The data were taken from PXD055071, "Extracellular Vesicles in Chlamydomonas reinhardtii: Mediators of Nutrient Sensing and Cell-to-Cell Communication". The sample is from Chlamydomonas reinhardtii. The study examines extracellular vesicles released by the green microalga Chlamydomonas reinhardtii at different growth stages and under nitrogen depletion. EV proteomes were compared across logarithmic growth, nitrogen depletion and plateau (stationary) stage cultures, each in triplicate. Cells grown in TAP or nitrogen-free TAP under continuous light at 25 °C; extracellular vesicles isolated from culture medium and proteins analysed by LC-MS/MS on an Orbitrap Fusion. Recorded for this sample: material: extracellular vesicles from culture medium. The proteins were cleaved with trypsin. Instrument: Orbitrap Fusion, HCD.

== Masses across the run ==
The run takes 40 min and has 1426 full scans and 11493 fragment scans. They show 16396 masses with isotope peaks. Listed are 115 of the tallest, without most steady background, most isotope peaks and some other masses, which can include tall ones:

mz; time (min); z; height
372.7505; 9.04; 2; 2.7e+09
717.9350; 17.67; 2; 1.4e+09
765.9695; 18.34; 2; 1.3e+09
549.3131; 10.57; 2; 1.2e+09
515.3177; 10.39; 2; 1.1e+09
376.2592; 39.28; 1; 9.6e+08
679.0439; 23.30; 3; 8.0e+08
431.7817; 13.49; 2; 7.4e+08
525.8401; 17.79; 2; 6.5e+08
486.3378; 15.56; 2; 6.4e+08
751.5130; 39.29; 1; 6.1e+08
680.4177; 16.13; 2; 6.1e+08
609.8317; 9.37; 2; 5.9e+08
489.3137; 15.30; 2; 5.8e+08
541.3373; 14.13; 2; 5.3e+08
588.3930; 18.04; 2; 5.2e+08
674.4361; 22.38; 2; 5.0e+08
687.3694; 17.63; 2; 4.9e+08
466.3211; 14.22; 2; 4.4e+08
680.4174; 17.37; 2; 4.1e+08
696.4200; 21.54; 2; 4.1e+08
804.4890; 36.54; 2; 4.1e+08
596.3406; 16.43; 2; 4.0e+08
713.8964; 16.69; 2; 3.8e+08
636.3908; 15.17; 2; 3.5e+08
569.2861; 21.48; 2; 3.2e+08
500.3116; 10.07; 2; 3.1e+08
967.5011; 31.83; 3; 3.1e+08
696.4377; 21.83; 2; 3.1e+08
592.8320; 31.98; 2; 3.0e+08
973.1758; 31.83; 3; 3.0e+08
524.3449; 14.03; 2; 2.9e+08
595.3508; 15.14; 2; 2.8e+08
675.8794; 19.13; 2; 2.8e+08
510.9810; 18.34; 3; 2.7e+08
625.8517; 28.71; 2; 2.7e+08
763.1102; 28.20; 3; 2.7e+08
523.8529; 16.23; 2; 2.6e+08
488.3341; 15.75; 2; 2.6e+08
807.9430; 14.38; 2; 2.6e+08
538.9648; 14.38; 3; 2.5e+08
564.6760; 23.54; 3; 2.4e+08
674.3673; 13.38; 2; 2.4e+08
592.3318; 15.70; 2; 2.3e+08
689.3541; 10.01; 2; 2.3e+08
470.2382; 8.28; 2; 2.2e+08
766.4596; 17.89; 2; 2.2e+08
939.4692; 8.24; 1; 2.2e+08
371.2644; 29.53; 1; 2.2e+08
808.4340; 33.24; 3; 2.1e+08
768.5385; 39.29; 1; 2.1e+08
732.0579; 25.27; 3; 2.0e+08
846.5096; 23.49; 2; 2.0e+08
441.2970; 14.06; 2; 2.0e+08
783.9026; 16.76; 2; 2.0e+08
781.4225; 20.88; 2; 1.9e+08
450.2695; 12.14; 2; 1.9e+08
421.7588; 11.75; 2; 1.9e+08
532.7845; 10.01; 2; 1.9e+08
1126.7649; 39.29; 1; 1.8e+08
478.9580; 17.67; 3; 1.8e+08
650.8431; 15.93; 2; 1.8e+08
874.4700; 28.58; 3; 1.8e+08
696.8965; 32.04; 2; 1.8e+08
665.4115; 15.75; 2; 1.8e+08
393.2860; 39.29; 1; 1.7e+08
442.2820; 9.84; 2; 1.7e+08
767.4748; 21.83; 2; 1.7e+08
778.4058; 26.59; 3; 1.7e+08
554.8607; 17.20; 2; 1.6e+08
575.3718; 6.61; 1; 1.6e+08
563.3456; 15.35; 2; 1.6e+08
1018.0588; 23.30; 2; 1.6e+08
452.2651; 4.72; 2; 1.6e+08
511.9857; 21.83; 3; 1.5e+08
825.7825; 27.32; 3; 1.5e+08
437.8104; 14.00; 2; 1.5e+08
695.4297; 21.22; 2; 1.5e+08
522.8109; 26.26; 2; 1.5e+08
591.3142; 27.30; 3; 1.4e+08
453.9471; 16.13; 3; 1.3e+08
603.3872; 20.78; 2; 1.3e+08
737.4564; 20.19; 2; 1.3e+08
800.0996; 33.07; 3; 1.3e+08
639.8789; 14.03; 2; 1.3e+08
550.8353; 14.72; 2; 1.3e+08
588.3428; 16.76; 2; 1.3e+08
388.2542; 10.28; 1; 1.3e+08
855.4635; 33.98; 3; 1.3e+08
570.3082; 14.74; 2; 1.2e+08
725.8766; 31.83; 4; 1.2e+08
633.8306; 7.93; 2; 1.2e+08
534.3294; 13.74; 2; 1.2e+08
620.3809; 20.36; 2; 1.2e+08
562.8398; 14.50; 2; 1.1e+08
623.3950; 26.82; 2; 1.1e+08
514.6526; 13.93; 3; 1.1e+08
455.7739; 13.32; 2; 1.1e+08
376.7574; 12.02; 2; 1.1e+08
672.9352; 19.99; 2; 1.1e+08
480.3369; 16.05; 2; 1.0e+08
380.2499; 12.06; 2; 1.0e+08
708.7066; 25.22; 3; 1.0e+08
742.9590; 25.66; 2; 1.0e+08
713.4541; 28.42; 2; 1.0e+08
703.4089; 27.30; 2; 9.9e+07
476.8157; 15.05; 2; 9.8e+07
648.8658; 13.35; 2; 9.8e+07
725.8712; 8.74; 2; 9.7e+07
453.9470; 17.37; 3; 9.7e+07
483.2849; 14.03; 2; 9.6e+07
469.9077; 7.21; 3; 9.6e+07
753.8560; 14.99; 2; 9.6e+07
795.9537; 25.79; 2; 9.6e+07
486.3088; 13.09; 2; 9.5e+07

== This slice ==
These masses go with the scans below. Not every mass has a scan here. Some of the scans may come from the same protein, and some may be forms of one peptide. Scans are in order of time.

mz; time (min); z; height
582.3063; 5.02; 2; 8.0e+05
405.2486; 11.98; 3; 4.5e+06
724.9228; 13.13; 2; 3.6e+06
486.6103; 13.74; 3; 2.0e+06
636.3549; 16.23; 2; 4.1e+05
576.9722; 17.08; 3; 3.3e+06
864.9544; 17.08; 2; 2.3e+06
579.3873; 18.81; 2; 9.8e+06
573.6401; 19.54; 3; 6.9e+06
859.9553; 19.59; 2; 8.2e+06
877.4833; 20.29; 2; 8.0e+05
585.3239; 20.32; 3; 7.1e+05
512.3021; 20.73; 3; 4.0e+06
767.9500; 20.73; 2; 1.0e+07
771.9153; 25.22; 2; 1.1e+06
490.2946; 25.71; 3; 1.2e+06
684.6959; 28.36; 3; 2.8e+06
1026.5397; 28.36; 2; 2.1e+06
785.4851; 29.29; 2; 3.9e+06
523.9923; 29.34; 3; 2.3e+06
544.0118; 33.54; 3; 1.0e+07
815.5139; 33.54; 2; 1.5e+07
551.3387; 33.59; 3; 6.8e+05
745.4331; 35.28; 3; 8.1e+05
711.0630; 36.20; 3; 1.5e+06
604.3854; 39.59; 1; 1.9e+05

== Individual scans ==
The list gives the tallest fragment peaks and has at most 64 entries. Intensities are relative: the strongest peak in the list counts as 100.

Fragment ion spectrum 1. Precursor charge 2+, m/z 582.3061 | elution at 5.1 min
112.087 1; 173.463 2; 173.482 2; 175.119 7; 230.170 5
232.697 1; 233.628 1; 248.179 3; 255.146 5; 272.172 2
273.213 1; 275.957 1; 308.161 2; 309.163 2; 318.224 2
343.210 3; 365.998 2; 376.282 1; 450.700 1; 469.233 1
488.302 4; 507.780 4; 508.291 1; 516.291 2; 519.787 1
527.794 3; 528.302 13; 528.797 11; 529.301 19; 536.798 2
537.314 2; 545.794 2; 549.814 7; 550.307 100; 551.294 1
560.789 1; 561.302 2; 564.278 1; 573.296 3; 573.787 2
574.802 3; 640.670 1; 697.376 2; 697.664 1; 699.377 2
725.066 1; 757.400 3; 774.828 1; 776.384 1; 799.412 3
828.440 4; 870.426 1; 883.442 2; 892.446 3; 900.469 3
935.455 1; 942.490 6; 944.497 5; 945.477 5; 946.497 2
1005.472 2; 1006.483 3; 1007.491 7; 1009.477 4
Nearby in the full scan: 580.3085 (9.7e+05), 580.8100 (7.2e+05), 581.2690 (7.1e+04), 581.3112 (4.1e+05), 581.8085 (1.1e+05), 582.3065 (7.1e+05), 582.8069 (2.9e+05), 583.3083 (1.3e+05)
Peak identities:
175.12	y1
272.17	y2
343.21	y3
776.38	y7
516.29	b3
892.45	b7
255.15	y2-17
799.41	y8-64
828.44	b7-64
273.21	a1
488.30	a3
550.31	precursor-64^2
573.30	precursor-18^2
573.79	precursor-17^2
112.09	Imm-R-17
230.17	tag ion
What it could be: {"(+229.16)-ASQM(+15.99)ASAPR": 0.60, "another sequence or form": 0.40}
Source protein: Photosystem I iron-sulfur center (psaC, Q00914), if the peptide is right

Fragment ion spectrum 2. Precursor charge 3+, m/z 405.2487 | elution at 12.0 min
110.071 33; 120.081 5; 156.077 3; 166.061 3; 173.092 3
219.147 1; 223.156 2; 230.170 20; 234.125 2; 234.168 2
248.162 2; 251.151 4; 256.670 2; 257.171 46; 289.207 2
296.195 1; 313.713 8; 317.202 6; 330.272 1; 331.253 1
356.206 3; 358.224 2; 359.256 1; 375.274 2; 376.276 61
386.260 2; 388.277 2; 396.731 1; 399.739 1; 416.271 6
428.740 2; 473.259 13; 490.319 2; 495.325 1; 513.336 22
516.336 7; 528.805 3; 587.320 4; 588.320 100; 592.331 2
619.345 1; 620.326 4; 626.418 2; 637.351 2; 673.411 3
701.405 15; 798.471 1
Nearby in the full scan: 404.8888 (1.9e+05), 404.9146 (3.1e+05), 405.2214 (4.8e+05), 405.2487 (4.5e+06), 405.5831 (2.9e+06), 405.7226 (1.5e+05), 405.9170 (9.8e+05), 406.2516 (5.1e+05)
Peak identities:
376.28	y1
513.34	y2
257.17	y2^2
626.42	y3
313.71	y3^2
798.47	y5
399.74	y5^2
317.20	b1
416.27	b2
588.32	b4
701.41	b5
495.33	y2-18
289.21	a1
388.28	a2
673.41	a5
223.16	int LH-28
251.15	int LH
110.07	Imm-H
230.17	tag ion
What it could be: {"(+229.16)-SVGDLHK(+229.16)": 0.95}
Source protein: Phosphoglycerate kinase, chloroplastic (P41758)

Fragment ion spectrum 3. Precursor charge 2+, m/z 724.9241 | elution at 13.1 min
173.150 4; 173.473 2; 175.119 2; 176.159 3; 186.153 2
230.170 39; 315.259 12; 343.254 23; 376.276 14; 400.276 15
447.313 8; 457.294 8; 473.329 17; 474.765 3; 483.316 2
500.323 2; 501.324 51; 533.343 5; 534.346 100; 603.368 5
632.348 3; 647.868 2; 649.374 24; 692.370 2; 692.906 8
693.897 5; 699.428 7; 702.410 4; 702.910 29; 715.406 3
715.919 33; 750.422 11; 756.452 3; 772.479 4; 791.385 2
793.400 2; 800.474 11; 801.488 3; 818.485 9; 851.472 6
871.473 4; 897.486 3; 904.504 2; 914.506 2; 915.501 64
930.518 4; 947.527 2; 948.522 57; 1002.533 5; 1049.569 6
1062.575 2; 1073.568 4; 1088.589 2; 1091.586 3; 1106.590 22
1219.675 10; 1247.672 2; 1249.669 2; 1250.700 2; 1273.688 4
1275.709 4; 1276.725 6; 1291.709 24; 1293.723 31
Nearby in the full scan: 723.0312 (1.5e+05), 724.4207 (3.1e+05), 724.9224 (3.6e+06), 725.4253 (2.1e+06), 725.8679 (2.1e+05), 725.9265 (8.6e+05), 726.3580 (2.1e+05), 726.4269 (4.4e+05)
Peak identities:
376.28	y1
447.31	y2
534.35	y3
649.37	y4
750.42	y5
851.47	y6
948.52	y7
474.77	y7^2
1049.57	y8
1106.59	y9
343.25	b1
400.28	b2
501.32	b3
699.43	b5
800.47	b6
915.50	b7
1002.53	b8
1073.57	b9
632.35	y4-17
930.52	y7-18
1088.59	y9-18
483.32	b3-18
897.49	b7-18
315.26	a1
473.33	a3
772.48	a6
715.92	precursor-18^2
230.17	tag ion
What it could be: {"(+229.16)-LGTPTTN(+0.98)SAK(+229.16)": 0.99}
Source protein: Uncharacterized protein (CHLRE_11g467725v5, A8JEF5)

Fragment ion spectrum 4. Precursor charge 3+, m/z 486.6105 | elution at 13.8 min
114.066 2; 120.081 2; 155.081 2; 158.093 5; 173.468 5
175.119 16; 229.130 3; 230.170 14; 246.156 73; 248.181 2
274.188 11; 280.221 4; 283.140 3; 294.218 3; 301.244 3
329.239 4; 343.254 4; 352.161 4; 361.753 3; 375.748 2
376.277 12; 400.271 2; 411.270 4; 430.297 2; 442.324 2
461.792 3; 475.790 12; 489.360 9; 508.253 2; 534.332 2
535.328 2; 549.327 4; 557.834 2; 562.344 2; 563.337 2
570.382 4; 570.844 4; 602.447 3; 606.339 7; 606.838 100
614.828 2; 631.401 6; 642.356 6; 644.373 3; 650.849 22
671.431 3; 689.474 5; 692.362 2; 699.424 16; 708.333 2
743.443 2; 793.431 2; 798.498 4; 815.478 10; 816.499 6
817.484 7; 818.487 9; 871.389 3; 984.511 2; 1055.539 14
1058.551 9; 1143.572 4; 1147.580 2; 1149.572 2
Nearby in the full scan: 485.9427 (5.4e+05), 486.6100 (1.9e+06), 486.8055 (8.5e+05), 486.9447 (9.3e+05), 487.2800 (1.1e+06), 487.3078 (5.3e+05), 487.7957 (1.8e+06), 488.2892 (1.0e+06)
Peak identities:
175.12	y1
246.16	y2
508.25	y4
708.33	y6
871.39	y7
294.22	b1^2
375.75	b2^2
411.27	b3^2
475.79	b4^2
549.33	b5^2
606.84	b6^2
642.36	b7^2
158.09	y1-17
229.13	y2-17
120.08	Imm-F
230.17	tag ion
What it could be: {"(+229.16)-K(+229.16)YAEFDAR": 0.95}
Source protein: Uncharacterized protein (CHLRE_11g478800v5, A0A2K3D8I4)

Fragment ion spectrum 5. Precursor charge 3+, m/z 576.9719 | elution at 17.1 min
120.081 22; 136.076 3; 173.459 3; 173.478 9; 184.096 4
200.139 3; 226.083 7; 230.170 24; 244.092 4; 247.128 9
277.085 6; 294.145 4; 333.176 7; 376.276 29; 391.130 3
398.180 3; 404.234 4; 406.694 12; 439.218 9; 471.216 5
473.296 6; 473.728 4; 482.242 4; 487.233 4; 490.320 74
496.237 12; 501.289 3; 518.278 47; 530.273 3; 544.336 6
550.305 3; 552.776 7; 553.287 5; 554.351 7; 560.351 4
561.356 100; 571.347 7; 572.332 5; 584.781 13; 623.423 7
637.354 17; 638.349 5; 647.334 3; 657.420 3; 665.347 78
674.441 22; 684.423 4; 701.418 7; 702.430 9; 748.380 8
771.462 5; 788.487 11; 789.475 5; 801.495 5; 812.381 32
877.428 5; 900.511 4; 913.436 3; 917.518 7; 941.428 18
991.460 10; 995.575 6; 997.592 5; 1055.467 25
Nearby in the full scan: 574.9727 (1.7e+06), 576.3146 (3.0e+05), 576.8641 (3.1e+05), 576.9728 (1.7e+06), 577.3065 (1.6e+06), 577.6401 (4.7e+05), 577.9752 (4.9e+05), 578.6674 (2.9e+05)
Peak identities:
376.28	y1
490.32	y2
561.36	y3
674.44	y4
788.49	y5
917.52	y6
404.23	b2
518.28	b3
665.35	b4
812.38	b5
941.43	b6
1055.47	b7
473.30	y2-17
657.42	y4-17
771.46	y5-17
647.33	b4-18
748.38	b5-64
877.43	b6-64
637.35	a4
226.08	int EN-18
244.09	int EN
277.09	int M(+15.99)E
391.13	int M(+15.99)EN
120.08	Imm-F
230.17	tag ion
What it could be: {"(+229.16)-SSNFM(+15.99)ENLANK(+229.16)": 0.99}
Source protein: Ferroxidase-like protein (FOX1, Q8LL91)

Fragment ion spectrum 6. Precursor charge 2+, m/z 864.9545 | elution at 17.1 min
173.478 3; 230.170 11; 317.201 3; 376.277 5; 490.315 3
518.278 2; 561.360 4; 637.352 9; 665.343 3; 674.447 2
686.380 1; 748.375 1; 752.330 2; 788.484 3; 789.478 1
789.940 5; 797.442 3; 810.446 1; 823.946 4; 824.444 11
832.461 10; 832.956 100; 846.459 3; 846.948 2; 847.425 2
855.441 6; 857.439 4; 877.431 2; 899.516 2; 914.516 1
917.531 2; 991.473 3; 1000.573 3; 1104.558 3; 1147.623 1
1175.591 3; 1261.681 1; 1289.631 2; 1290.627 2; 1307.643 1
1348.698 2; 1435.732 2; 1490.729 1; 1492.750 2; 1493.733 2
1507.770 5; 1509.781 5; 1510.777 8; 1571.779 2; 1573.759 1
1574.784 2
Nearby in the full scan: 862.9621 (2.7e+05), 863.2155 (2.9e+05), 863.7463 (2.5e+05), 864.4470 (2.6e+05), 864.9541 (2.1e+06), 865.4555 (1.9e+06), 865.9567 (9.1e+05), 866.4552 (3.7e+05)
The same neutral mass as scan 5, at another charge and at about the same time. Recurring here: scan 5's b3, b4, y1, y2, y3, y4, y5 and y6.
Peak identities:
376.28	y1
490.32	y2
561.36	y3
674.45	y4
788.48	y5
917.53	y6
317.20	b1
518.28	b3
665.34	b4
899.52	y6-18
1261.68	y9-64
1307.64	y9-18
877.43	b6-64
991.47	b7-64
1104.56	b8-64
1175.59	b9-64
1289.63	b10-64
637.35	a4
832.96	precursor-64^2
230.17	tag ion
1290.63	b10-64 isotope
What it could be: {"(+229.16)-SSNFM(+15.99)ENLANK(+229.16)": 0.90}
Source protein: Ferroxidase-like protein (FOX1, Q8LL91)

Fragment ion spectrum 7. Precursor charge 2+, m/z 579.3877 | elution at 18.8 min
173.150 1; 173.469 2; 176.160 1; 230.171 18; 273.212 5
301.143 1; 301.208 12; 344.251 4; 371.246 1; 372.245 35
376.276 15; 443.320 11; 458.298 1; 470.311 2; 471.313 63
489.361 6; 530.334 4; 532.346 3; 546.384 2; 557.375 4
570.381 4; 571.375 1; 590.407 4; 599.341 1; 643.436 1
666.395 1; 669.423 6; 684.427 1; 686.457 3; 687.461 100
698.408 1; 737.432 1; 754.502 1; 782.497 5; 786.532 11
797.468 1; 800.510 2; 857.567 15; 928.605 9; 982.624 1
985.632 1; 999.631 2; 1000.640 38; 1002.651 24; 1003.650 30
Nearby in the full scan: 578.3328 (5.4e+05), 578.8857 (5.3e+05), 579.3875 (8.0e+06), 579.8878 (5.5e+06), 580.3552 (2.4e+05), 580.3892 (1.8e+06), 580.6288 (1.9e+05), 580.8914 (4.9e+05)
Peak identities:
376.28	y1
489.36	y2
590.41	y3
687.46	y4
786.53	y5
857.57	y6
301.21	b1
372.25	b2
471.31	b3
782.50	b6
273.21	a1
344.25	a2
443.32	a3
754.50	a6
570.38	precursor-18^2
230.17	tag ion
What it could be: {"(+229.16)-AAVPTLK(+229.16)": 0.99}
Source protein: Phosphoglycerate kinase, chloroplastic (P41758)

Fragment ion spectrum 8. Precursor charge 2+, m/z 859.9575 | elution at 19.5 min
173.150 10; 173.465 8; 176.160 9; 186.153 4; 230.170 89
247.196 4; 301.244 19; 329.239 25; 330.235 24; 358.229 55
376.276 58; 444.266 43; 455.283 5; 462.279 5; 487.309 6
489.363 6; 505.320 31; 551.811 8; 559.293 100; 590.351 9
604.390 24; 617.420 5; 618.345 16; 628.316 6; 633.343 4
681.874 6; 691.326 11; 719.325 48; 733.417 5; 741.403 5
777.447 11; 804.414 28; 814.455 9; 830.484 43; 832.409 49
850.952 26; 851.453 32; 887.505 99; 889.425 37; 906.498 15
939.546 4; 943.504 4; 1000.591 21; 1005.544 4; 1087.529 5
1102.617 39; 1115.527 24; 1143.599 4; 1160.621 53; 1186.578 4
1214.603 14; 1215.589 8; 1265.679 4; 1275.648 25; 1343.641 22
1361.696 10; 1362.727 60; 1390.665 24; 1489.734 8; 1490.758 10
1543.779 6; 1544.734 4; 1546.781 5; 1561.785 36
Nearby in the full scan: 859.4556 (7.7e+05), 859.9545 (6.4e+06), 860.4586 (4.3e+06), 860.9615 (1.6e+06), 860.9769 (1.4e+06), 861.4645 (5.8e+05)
Peak identities:
376.28	y1
505.32	y2
604.39	y3
830.48	y5
887.51	y6
1000.59	y7
1160.62	y8
1275.65	y9
1390.67	y10
329.24	b1
444.27	b2
559.29	b3
719.33	b4
832.41	b5
889.43	b6
1115.53	b8
1214.60	b9
1343.64	b10
487.31	y2-18
1143.60	y8-17
301.24	a1
691.33	a4
804.41	a5
1087.53	a8
850.95	precursor-18^2
230.17	tag ion
851.45	precursor-18^2 isotope
What it could be: {"(+229.16)-VDDC(+57.02)IGPEVEK(+229.16)": 0.99}
Source protein: Phosphoglycerate kinase, chloroplastic (P41758)

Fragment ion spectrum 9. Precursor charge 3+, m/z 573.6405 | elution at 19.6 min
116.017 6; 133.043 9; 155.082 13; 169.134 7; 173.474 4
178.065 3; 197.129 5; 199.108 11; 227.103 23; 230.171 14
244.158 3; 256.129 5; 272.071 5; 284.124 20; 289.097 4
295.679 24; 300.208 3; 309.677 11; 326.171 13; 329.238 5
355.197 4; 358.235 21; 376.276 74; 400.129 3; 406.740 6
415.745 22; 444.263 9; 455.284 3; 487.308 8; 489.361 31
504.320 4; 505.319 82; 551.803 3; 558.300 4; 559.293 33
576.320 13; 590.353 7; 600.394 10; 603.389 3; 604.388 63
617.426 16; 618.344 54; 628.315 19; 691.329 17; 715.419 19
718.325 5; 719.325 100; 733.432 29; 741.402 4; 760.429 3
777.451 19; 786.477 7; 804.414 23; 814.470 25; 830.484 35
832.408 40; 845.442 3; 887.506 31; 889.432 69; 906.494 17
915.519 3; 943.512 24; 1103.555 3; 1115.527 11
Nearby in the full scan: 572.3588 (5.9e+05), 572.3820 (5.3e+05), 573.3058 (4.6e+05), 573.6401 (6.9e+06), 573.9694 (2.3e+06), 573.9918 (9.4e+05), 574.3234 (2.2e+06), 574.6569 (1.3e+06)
The same neutral mass as scan 8, at another charge and at about the same time. Recurring here: that scan's b5, b6, b8, y1, y2, y3, y5 and y6.
Peak identities:
376.28	y1
505.32	y2
604.39	y3
733.43	y4
830.48	y5
415.75	y5^2
887.51	y6
329.24	b1
444.26	b2
559.29	b3
719.33	b4
832.41	b5
889.43	b6
1115.53	b8
487.31	y2-18
244.16	y2-18^2
715.42	y4-18
406.74	y5-18^2
691.33	a4
804.41	a5
155.08	int GP
199.11	int PE-28
227.10	int PE
284.12	int GPE
326.17	int PEV
133.04	Imm-C(cam)
230.17	tag ion
What it could be: {"(+229.16)-VDDC(+57.02)IGPEVEK(+229.16)": 0.99}
Source protein: Phosphoglycerate kinase, chloroplastic (P41758)
Probable co-eluting peptide: (+229.16)-QPYPVEC(+57.02)QLK(+229.16) (3+), giving b2 455.28, y2 489.36, b3 618.34, y4 777.45, b5 814.47, y5 906.49, b6 943.51

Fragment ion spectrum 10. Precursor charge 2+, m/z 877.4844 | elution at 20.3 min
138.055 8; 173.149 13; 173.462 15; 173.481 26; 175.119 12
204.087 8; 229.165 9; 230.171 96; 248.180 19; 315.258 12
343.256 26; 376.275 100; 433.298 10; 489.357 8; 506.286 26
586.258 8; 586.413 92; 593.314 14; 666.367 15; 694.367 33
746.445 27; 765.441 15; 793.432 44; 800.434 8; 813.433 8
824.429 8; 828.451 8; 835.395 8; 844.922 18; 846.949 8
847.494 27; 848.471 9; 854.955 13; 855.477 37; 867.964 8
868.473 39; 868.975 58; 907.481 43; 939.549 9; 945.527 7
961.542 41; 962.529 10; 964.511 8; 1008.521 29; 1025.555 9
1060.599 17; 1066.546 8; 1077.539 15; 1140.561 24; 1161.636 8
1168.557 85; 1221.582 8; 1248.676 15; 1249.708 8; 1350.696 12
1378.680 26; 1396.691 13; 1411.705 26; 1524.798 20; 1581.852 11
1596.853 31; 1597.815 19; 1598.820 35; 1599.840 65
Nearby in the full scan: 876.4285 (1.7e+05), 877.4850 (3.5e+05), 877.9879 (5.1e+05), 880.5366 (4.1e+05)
Peak identities:
376.28	y1
489.36	y2
586.41	y3
746.45	y4
847.49	y5
961.54	y6
1060.60	y7
1161.64	y8
1248.68	y9
1411.71	y10
343.26	b1
506.29	b2
593.31	b3
694.37	b4
793.43	b5
907.48	b6
1008.52	b7
1168.56	b8
1378.68	b10
315.26	a1
666.37	a4
765.44	a5
1140.56	a8
1350.70	a10
868.47	precursor-18^2
868.98	precursor-17^2
230.17	tag ion
What it could be: {"(+229.16)-LM(+31.99)STVNTC(+57.02)PIK(+229.16)": 0.90}
Source protein: Uncharacterized protein (CHLRE_11g467725v5, A8JEF5)

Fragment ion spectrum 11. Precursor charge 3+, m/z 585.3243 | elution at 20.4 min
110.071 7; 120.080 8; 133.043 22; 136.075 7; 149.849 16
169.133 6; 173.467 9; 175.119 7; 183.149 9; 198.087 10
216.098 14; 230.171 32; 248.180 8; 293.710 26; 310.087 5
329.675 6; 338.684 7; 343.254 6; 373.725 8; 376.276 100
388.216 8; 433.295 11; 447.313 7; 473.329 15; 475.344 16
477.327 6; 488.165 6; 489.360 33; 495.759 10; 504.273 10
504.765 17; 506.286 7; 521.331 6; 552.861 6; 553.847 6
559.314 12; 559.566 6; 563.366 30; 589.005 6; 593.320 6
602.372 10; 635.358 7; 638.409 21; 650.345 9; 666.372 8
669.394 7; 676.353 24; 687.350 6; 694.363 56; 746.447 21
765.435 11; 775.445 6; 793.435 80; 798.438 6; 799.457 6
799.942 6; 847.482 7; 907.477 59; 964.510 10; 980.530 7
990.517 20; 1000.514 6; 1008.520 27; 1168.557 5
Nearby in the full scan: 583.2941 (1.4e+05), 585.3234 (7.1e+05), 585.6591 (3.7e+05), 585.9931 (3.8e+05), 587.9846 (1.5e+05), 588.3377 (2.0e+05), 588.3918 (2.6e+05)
The same neutral mass as scan 10, at another charge and at about the same time. Shared peaks include scan 10's b5, b6, b7, b8, y1, y2, y4 and y5.
Peak identities:
376.28	y1
489.36	y2
293.71	y3^2
746.45	y4
373.73	y4^2
847.48	y5
343.25	b1
506.29	b2
593.32	b3
694.36	b4
793.44	b5
907.48	b6
1008.52	b7
1168.56	b8
676.35	b4-18
990.52	b7-18
666.37	a4
765.44	a5
980.53	a7
198.09	int NT-18
216.10	int NT
133.04	Imm-C(cam)
230.17	tag ion
What it could be: {"(+229.16)-LM(+31.99)STVNTC(+57.02)PIK(+229.16)": 0.90}
Source protein: Uncharacterized protein (CHLRE_11g467725v5, A8JEF5)

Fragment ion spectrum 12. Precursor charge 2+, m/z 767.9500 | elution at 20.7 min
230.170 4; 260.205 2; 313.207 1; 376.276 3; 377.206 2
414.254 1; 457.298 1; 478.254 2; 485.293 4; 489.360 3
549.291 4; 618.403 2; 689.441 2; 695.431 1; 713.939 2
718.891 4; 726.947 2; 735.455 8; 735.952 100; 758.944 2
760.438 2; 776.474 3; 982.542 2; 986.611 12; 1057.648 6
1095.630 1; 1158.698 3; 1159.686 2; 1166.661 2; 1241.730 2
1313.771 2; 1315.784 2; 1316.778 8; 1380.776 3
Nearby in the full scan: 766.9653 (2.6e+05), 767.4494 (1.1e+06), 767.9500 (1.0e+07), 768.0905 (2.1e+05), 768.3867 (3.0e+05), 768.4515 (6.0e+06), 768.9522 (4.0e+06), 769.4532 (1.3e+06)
Peak identities:
376.28	y1
489.36	y2
618.40	y3
689.44	y4
776.47	y5
986.61	y7
1057.65	y8
1158.70	y9
377.21	b1
478.25	b2
549.29	b3
485.29	y7-17^2
414.25	b2-64
695.43	b5-64
982.54	b8-64
1095.63	b9-64
735.95	precursor-64^2
758.94	precursor-18^2
230.17	tag ion
What it could be: {"(+229.16)-M(+15.99)TAPLSAELK(+229.16)": 0.99}
Source protein: Uncharacterized protein (CHLRE_01g040000v5, A8HMG7)

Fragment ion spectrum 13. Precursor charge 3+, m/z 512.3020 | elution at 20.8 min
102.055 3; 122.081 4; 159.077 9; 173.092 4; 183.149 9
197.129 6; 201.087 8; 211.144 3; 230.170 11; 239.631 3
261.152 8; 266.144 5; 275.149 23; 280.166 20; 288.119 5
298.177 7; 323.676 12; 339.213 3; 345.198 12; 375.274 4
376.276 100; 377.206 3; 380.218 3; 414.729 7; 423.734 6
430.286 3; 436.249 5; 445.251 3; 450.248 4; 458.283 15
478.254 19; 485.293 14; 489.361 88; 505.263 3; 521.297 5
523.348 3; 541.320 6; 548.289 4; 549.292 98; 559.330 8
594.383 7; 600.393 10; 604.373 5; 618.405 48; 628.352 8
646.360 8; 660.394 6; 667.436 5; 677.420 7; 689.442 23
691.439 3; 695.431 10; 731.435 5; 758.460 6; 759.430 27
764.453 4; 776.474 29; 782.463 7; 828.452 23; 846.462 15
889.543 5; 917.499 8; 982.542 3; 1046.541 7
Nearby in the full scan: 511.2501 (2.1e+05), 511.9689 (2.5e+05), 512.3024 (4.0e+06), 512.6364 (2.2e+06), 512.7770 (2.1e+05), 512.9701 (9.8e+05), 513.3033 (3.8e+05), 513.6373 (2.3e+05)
The same neutral mass as scan 12, at another charge and at about the same time. Shared peaks include that scan's b1, b2, b3, y1, y2, y3, y4 and y5.
Peak identities:
376.28	y1
489.36	y2
618.41	y3
689.44	y4
776.47	y5
377.21	b1
478.25	b2
549.29	b3
759.43	b5
846.46	b6
917.50	b7
1046.54	b8
600.39	y3-18
758.46	y5-18
485.29	y7-17^2
695.43	b5-64
782.46	b6-64
828.45	b6-18
982.54	b8-64
521.30	a3
731.44	a5
159.08	int SA
173.09	int TA
183.15	int PL-28
201.09	int AE
211.14	int PL
280.17	int PLS-18
288.12	int SAE
298.18	int PLS
102.06	Imm-E
230.17	tag ion
What it could be: {"(+229.16)-M(+15.99)TAPLSAELK(+229.16)": 0.99}
Source protein: Uncharacterized protein (CHLRE_01g040000v5, A8HMG7)

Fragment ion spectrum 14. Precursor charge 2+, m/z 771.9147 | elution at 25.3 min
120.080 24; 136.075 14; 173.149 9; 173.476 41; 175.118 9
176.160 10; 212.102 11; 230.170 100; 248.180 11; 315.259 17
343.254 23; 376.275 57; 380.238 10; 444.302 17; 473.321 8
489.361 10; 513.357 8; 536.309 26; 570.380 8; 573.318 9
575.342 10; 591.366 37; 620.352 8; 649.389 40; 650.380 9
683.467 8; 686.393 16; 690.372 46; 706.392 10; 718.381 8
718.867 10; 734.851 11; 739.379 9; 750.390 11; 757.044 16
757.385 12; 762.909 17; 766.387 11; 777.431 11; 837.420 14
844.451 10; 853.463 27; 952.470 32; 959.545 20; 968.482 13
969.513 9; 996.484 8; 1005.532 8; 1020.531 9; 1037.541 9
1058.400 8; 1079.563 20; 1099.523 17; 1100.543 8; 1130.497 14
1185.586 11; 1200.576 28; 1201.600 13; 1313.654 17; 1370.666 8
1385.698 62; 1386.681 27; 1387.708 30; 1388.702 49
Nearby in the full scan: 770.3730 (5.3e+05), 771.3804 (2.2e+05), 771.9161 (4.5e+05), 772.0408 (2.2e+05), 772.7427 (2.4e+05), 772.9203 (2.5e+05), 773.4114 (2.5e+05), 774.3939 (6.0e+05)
Peak identities:
376.28	y1
591.37	y3
706.39	y4
853.46	y5
968.48	y6
1099.52	y7
1200.58	y8
343.25	b1
444.30	b2
575.34	b3
690.37	b4
952.47	b6
315.26	a1
762.91	precursor-18^2
120.08	Imm-F
230.17	tag ion
What it could be: {"(+229.16)-LTMDFDTNK(+229.16)": 0.99}
Source protein: Uncharacterized protein (CHLRE_12g498250v5, A8JGK1)

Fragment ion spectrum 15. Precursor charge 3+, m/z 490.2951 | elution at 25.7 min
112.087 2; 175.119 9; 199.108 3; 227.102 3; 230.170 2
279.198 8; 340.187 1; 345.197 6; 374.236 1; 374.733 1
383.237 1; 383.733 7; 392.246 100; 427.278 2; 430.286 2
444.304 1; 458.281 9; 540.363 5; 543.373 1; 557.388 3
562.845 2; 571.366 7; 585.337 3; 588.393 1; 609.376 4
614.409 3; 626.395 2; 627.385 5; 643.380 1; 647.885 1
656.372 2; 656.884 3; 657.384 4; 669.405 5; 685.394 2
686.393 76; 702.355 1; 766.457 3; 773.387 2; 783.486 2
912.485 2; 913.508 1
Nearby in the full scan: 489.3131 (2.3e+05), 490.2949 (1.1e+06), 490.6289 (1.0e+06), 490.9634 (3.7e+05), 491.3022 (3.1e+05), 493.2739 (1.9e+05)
Peak identities:
175.12	y1
444.30	y3
557.39	y4
279.20	y4^2
783.49	y6
392.25	y6^2
562.85	y9^2
345.20	b1
458.28	b2
571.37	b3
686.39	b4
912.49	b6
647.89	b9^2
427.28	y3-17
540.36	y4-17
669.41	y5-17
766.46	y6-17
383.24	y6-18^2
383.73	y6-17^2
430.29	a2
543.37	a3
199.11	int PE-28
227.10	int PE
340.19	int PEL
609.38	int PELLR
112.09	Imm-R-17
230.17	tag ion
What it could be: {"(+229.16)-DLLDPELLRR": 0.99}
Source protein: Uncharacterized protein (CHLRE_11g467725v5, A8JEF5)

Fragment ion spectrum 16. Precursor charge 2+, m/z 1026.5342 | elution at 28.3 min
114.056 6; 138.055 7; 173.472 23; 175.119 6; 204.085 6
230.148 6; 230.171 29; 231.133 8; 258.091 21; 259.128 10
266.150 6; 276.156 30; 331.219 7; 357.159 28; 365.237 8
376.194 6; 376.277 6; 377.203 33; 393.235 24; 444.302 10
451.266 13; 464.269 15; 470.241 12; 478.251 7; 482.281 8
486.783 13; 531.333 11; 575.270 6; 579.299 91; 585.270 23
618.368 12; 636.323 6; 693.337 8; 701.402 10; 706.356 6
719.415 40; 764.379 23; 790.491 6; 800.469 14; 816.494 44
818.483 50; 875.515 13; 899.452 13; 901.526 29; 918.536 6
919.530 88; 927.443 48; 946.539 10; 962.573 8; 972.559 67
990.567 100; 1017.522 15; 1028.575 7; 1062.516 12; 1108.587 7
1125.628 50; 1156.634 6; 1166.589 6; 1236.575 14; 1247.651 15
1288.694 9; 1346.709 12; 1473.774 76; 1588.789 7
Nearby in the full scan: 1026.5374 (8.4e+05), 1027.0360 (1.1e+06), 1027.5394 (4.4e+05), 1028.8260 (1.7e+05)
Peak identities:
175.12	y1
376.19	y4
816.49	y8
1028.58	y10
1125.63	y11
1288.69	y12
1473.77	y15
1588.79	y16
393.24	b1
464.27	b2
579.30	b3
636.32	b4
693.34	b5
764.38	b6
927.44	b7
1236.58	b10
365.24	a1
899.45	a7
1017.52	precursor-18^2
230.17	tag ion
What it could be: {"(+229.16)-YAN(+0.98)GGAYPPDLTLISGGR": 0.99}
Source protein: Cytochrome c1 (cyc1, Q9FQ96)

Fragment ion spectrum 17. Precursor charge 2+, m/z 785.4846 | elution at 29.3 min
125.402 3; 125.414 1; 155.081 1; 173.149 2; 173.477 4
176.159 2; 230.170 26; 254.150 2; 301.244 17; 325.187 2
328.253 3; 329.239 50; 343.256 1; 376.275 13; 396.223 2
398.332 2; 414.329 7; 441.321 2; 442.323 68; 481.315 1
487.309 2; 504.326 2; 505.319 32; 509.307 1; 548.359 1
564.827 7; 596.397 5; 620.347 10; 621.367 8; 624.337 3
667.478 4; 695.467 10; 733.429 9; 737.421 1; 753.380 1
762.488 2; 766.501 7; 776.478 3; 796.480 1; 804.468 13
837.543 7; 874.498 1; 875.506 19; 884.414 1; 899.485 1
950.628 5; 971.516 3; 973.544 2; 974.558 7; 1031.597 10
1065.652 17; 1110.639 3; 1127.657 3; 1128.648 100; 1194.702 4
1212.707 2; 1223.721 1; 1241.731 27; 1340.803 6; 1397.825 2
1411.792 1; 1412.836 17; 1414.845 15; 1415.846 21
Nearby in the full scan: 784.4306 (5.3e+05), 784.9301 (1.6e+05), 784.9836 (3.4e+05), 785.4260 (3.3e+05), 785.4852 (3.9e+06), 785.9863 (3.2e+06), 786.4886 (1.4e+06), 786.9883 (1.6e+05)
Peak identities:
376.28	y1
505.32	y2
620.35	y3
733.43	y4
804.47	y5
875.51	y6
1031.60	y8
1128.65	y9
564.83	y9^2
1241.73	y10
621.37	y10^2
329.24	b1
442.32	b2
596.40	b4
695.47	b5
766.50	b6
837.54	b7
950.63	b8
1065.65	b9
1194.70	b10
487.31	y2-18
1110.64	y9-18
1223.72	y10-18
301.24	a1
414.33	a2
776.48	precursor-18^2
155.08	int PG
254.15	int PGV
325.19	int PGVA
396.22	int PGVAA
509.31	int PGVAAL
230.17	tag ion
What it could be: {"(+229.16)-VLPGVAALDEK(+229.16)": 0.99}
Source protein: Phosphoglycerate kinase, chloroplastic (P41758)

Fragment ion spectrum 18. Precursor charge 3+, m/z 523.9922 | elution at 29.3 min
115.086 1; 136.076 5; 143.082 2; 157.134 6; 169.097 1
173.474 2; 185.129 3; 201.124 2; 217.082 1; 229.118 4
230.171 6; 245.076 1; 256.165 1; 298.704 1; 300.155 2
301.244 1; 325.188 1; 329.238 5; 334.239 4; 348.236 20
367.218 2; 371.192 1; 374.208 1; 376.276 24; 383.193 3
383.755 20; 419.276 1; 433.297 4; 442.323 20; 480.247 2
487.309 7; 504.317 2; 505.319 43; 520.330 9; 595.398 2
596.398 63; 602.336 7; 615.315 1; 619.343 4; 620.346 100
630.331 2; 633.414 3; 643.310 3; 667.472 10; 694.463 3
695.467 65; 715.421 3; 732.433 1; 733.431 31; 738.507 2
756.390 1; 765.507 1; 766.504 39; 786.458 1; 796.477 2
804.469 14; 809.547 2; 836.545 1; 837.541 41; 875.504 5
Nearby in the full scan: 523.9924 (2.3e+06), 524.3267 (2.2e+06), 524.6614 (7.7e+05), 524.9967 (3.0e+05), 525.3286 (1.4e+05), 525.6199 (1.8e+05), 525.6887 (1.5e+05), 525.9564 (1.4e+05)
Same neutral mass as scan 17, at another charge and at about the same time. Shared peaks include scan 17's b6, b7, y1, y2, y3, y4, y5 and y6.
Peak identities:
376.28	y1
505.32	y2
620.35	y3
733.43	y4
367.22	y4^2
804.47	y5
875.50	y6
329.24	b1
442.32	b2
596.40	b4
695.47	b5
766.50	b6
837.54	b7
487.31	y2-18
602.34	y3-18
715.42	y4-18
786.46	y5-18
301.24	a1
667.47	a5
738.51	a6
809.55	a7
115.09	int AA-28
143.08	int AA
157.13	int AL-28
185.13	int AL
201.12	int LD-28
217.08	int DE-28
229.12	int LD
245.08	int DE
256.17	int AAL
300.16	int ALD
325.19	int PGVA
371.19	int AALD
230.17	tag ion
What it could be: {"(+229.16)-VLPGVAALDEK(+229.16)": 0.99}
Source protein: Phosphoglycerate kinase, chloroplastic (P41758)

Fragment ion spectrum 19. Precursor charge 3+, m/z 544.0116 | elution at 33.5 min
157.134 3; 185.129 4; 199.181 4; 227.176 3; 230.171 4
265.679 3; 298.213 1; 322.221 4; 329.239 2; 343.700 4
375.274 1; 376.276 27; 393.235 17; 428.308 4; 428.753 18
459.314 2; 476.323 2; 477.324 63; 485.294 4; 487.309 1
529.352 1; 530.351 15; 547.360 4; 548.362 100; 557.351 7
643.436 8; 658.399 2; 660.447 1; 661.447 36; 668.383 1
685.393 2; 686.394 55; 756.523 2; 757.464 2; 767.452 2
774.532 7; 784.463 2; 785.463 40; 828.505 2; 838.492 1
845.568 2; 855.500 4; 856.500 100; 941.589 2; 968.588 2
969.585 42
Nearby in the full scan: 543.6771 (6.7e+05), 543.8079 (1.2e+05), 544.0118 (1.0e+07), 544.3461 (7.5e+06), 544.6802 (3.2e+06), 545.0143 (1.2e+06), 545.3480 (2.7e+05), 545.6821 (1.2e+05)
Peak identities:
376.28	y1
477.32	y2
548.36	y3
661.45	y4
774.53	y5
845.57	y6
329.24	b1
428.31	b2
557.35	b3
686.39	b4
785.46	b5
856.50	b6
969.59	b7
459.31	y2-18
530.35	y3-18
265.68	y3-18^2
643.44	y4-18
322.22	y4-18^2
756.52	y5-18
668.38	b4-18
767.45	b5-18
838.49	b6-18
529.35	a3
658.40	a4
757.46	a5
828.51	a6
941.59	a7
157.13	int AL-28
185.13	int AL
199.18	int LI-28
227.18	int LI
298.21	int ALI
230.17	tag ion
What it could be: {"(+229.16)-VVEEVALIATK(+229.16)": 0.99}
Source protein: Uncharacterized protein (CHLRE_12g498250v5, A8JGK1)

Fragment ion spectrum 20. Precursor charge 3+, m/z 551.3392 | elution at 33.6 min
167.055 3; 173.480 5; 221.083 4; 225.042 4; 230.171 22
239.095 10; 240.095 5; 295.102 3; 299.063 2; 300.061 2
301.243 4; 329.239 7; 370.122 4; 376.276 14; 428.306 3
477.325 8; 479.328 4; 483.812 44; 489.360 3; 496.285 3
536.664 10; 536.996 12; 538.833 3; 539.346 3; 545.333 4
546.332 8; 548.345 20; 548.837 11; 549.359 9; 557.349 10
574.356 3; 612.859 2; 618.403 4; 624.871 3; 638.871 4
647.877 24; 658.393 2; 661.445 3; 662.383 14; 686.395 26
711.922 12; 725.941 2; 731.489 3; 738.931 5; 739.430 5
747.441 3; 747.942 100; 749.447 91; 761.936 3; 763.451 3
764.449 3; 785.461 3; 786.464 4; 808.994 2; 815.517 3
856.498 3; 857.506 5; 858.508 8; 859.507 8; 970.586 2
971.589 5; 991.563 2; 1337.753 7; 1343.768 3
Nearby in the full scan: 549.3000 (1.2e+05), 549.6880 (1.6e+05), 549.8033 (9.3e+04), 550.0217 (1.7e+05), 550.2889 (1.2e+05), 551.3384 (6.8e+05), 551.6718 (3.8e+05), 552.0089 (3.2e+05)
Peak identities: nothing assigned
What it could be: no peptide assigned

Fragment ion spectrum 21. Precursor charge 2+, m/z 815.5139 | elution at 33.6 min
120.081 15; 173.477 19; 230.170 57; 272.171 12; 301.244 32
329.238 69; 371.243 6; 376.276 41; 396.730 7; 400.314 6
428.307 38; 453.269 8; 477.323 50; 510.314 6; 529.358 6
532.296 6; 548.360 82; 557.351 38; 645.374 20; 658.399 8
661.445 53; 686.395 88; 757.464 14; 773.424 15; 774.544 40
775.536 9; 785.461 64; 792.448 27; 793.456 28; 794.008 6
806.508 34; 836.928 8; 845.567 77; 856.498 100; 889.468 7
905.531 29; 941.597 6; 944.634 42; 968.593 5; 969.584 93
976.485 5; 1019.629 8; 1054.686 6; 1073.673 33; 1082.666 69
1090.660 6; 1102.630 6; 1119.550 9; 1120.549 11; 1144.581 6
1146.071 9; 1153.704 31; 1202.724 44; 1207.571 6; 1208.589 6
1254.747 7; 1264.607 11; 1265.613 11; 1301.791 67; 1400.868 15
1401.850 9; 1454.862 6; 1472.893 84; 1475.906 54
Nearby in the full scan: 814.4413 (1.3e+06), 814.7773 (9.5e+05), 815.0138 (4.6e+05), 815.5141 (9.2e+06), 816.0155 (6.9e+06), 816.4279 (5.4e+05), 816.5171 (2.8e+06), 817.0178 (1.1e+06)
The same neutral mass as scan 19, in a different charge state and at about the same time. The peaks in common include that scan's b5, b6, b7, y1, y2, y3, y4 and y6.
Peak identities:
376.28	y1
477.32	y2
548.36	y3
661.45	y4
845.57	y6
944.63	y7
1073.67	y8
1202.72	y9
1301.79	y10
329.24	b1
428.31	b2
557.35	b3
686.40	b4
785.46	b5
856.50	b6
969.58	b7
1082.67	b8
1153.70	b9
1254.75	b10
301.24	a1
400.31	a2
529.36	a3
658.40	a4
757.46	a5
806.51	precursor-18^2
230.17	tag ion
What it could be: {"(+229.16)-VVEEVALIATK(+229.16)": 0.99}
Source protein: Uncharacterized protein (CHLRE_12g498250v5, A8JGK1)

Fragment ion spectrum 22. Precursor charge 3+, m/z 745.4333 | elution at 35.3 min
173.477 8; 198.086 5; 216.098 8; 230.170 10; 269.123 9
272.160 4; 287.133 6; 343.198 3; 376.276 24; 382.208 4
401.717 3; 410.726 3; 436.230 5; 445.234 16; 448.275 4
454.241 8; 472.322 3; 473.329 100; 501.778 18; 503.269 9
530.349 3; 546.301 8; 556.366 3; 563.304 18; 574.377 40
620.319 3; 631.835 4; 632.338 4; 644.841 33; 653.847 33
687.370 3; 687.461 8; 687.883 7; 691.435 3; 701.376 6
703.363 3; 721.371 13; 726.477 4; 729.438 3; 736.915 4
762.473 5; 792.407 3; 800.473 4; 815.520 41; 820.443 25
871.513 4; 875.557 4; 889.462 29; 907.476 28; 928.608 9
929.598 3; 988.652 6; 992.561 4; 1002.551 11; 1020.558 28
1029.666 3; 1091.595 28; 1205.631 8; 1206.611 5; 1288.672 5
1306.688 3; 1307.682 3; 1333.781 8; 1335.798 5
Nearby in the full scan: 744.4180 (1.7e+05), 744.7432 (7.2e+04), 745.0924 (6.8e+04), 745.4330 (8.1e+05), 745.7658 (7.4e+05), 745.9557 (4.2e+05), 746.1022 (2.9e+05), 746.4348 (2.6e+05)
Peak identities:
376.28	y1
473.33	y2
574.38	y3
687.46	y4
815.52	y6
928.61	y7
448.28	b2
563.30	b3
721.37	b5
820.44	b6
907.48	b7
1020.56	b8
1091.60	b9
1205.63	b10
1306.69	b11
556.37	y3-18
726.48	y5-18
703.36	b5-18
889.46	b7-18
1002.55	b8-18
1288.67	b11-18
992.56	a8
198.09	int NT-18
216.10	int NT
269.12	int ANT-18
272.16	int SIA
287.13	int ANT
343.20	int TLAG
230.17	tag ion
1307.68	b11 isotope
What it could be: {"(+229.16)-FAN(+0.98)GTVSIANTLAGLTPK(+229.16)": 0.99}
Source protein: a variant or close relative of Phosphoglycerate kinase, chloroplastic (P41758)

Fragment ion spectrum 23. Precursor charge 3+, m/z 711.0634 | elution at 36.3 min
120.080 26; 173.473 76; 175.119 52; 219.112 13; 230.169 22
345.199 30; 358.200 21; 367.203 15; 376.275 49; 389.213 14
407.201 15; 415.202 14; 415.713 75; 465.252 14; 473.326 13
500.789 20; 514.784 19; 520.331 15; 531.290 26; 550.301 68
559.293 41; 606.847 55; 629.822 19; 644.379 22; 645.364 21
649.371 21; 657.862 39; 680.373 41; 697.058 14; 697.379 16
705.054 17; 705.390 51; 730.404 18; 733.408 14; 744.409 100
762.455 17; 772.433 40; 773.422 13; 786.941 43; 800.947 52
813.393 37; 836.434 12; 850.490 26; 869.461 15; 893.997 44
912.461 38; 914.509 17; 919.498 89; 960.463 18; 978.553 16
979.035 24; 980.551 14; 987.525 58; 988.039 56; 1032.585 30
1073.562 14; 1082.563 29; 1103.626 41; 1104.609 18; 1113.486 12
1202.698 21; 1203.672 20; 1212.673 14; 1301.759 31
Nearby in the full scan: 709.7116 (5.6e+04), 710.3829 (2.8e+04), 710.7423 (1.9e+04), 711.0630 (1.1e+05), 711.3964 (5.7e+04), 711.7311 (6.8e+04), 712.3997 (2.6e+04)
Peak identities:
175.12	y1
531.29	y4
644.38	y5
772.43	y6
919.50	y7
1032.59	y8
1103.63	y9
1202.70	y10
1301.76	y11
786.94	y13^2
894.00	y15^2
345.20	b1
559.29	b3
358.20	b4^2
415.71	b5^2
465.25	b6^2
514.78	b7^2
550.30	b8^2
1212.67	b9
606.85	b9^2
680.37	b10^2
744.41	b11^2
800.95	b12^2
850.49	b13^2
914.51	b14^2
979.04	b15^2
697.38	b4-18
813.39	b5-17
407.20	b5-17^2
912.46	b6-17
1082.56	b8-17
705.05	precursor-18^3
705.39	precursor-17^3
120.08	Imm-F
230.17	tag ion
What it could be: {"(+229.16)-DVDRDVVAIFQLVQER": 0.99}
Source protein: Ferroxidase-like protein (FOX1, Q8LL91)

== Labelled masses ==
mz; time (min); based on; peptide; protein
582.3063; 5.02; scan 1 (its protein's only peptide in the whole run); (+229.16)-ASQM(+15.99)ASAPR (uncertain); psaC, if the peptide is right (rests on one peptide)
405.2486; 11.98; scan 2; (+229.16)-SVGDLHK(+229.16); Phosphoglycerate kinase, chloroplastic (P41758)
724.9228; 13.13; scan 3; (+229.16)-LGTPTTN(+0.98)SAK(+229.16); Uncharacterized protein (A8JEF5)
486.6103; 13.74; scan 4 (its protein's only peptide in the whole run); (+229.16)-K(+229.16)YAEFDAR; Uncharacterized protein (A0A2K3D8I4) (rests on one peptide)
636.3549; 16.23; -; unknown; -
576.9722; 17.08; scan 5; (+229.16)-SSNFM(+15.99)ENLANK(+229.16); FOX1
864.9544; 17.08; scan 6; (+229.16)-SSNFM(+15.99)ENLANK(+229.16); FOX1
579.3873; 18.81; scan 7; (+229.16)-AAVPTLK(+229.16); Phosphoglycerate kinase, chloroplastic (P41758)
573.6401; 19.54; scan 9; (+229.16)-VDDC(+57.02)IGPEVEK(+229.16); Phosphoglycerate kinase, chloroplastic (P41758)
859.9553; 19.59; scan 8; (+229.16)-VDDC(+57.02)IGPEVEK(+229.16); Phosphoglycerate kinase, chloroplastic (P41758)
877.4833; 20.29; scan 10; (+229.16)-LM(+31.99)STVNTC(+57.02)PIK(+229.16); Uncharacterized protein (A8JEF5)
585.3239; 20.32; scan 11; (+229.16)-LM(+31.99)STVNTC(+57.02)PIK(+229.16); Uncharacterized protein (A8JEF5)
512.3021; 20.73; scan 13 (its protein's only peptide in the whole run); (+229.16)-M(+15.99)TAPLSAELK(+229.16); Uncharacterized protein (A8HMG7) (rests on one peptide)
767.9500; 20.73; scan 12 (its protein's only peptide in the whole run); (+229.16)-M(+15.99)TAPLSAELK(+229.16); Uncharacterized protein (A8HMG7) (rests on one peptide)
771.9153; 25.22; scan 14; (+229.16)-LTMDFDTNK(+229.16); Uncharacterized protein (A8JGK1)
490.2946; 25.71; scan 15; (+229.16)-DLLDPELLRR; Uncharacterized protein (A8JEF5)
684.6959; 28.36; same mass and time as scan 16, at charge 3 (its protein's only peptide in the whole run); (+229.16)-YAN(+0.98)GGAYPPDLTLISGGR; cyc1 (rests on one peptide)
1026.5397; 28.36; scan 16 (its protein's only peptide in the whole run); (+229.16)-YAN(+0.98)GGAYPPDLTLISGGR; cyc1 (rests on one peptide)
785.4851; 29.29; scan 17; (+229.16)-VLPGVAALDEK(+229.16); Phosphoglycerate kinase, chloroplastic (P41758)
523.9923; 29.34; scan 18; (+229.16)-VLPGVAALDEK(+229.16); Phosphoglycerate kinase, chloroplastic (P41758)
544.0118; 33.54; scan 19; (+229.16)-VVEEVALIATK(+229.16); Uncharacterized protein (A8JGK1)
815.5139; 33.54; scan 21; (+229.16)-VVEEVALIATK(+229.16); Uncharacterized protein (A8JGK1)
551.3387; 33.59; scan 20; unknown; -
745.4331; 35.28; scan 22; (+229.16)-FAN(+0.98)GTVSIANTLAGLTPK(+229.16); a variant or close relative of Phosphoglycerate kinase, chloroplastic (P41758)
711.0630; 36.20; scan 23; (+229.16)-DVDRDVVAIFQLVQER; FOX1
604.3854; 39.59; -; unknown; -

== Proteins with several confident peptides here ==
- Scans 2, 7, 8, 9, 17, 18 and 22: 5 peptides of Phosphoglycerate kinase, chloroplastic (P41758) or of its close relatives.
- Scans 3, 10, 11 and 15: 3 peptides of Uncharacterized protein (CHLRE_11g467725v5, A8JEF5). These scans cover residues 48-57, 101-110 and 271-281 of its 430 residues.
- Scans 5, 6 and 23: 2 peptides of Ferroxidase-like protein (FOX1, Q8LL91). These scans cover residues 279-294 and 651-661 of its 1142 residues.
- Scans 14, 19 and 21: 2 peptides of Uncharacterized protein (CHLRE_12g498250v5, A8JGK1). These scans cover residues 24-32 and 34-44 of its 139 residues.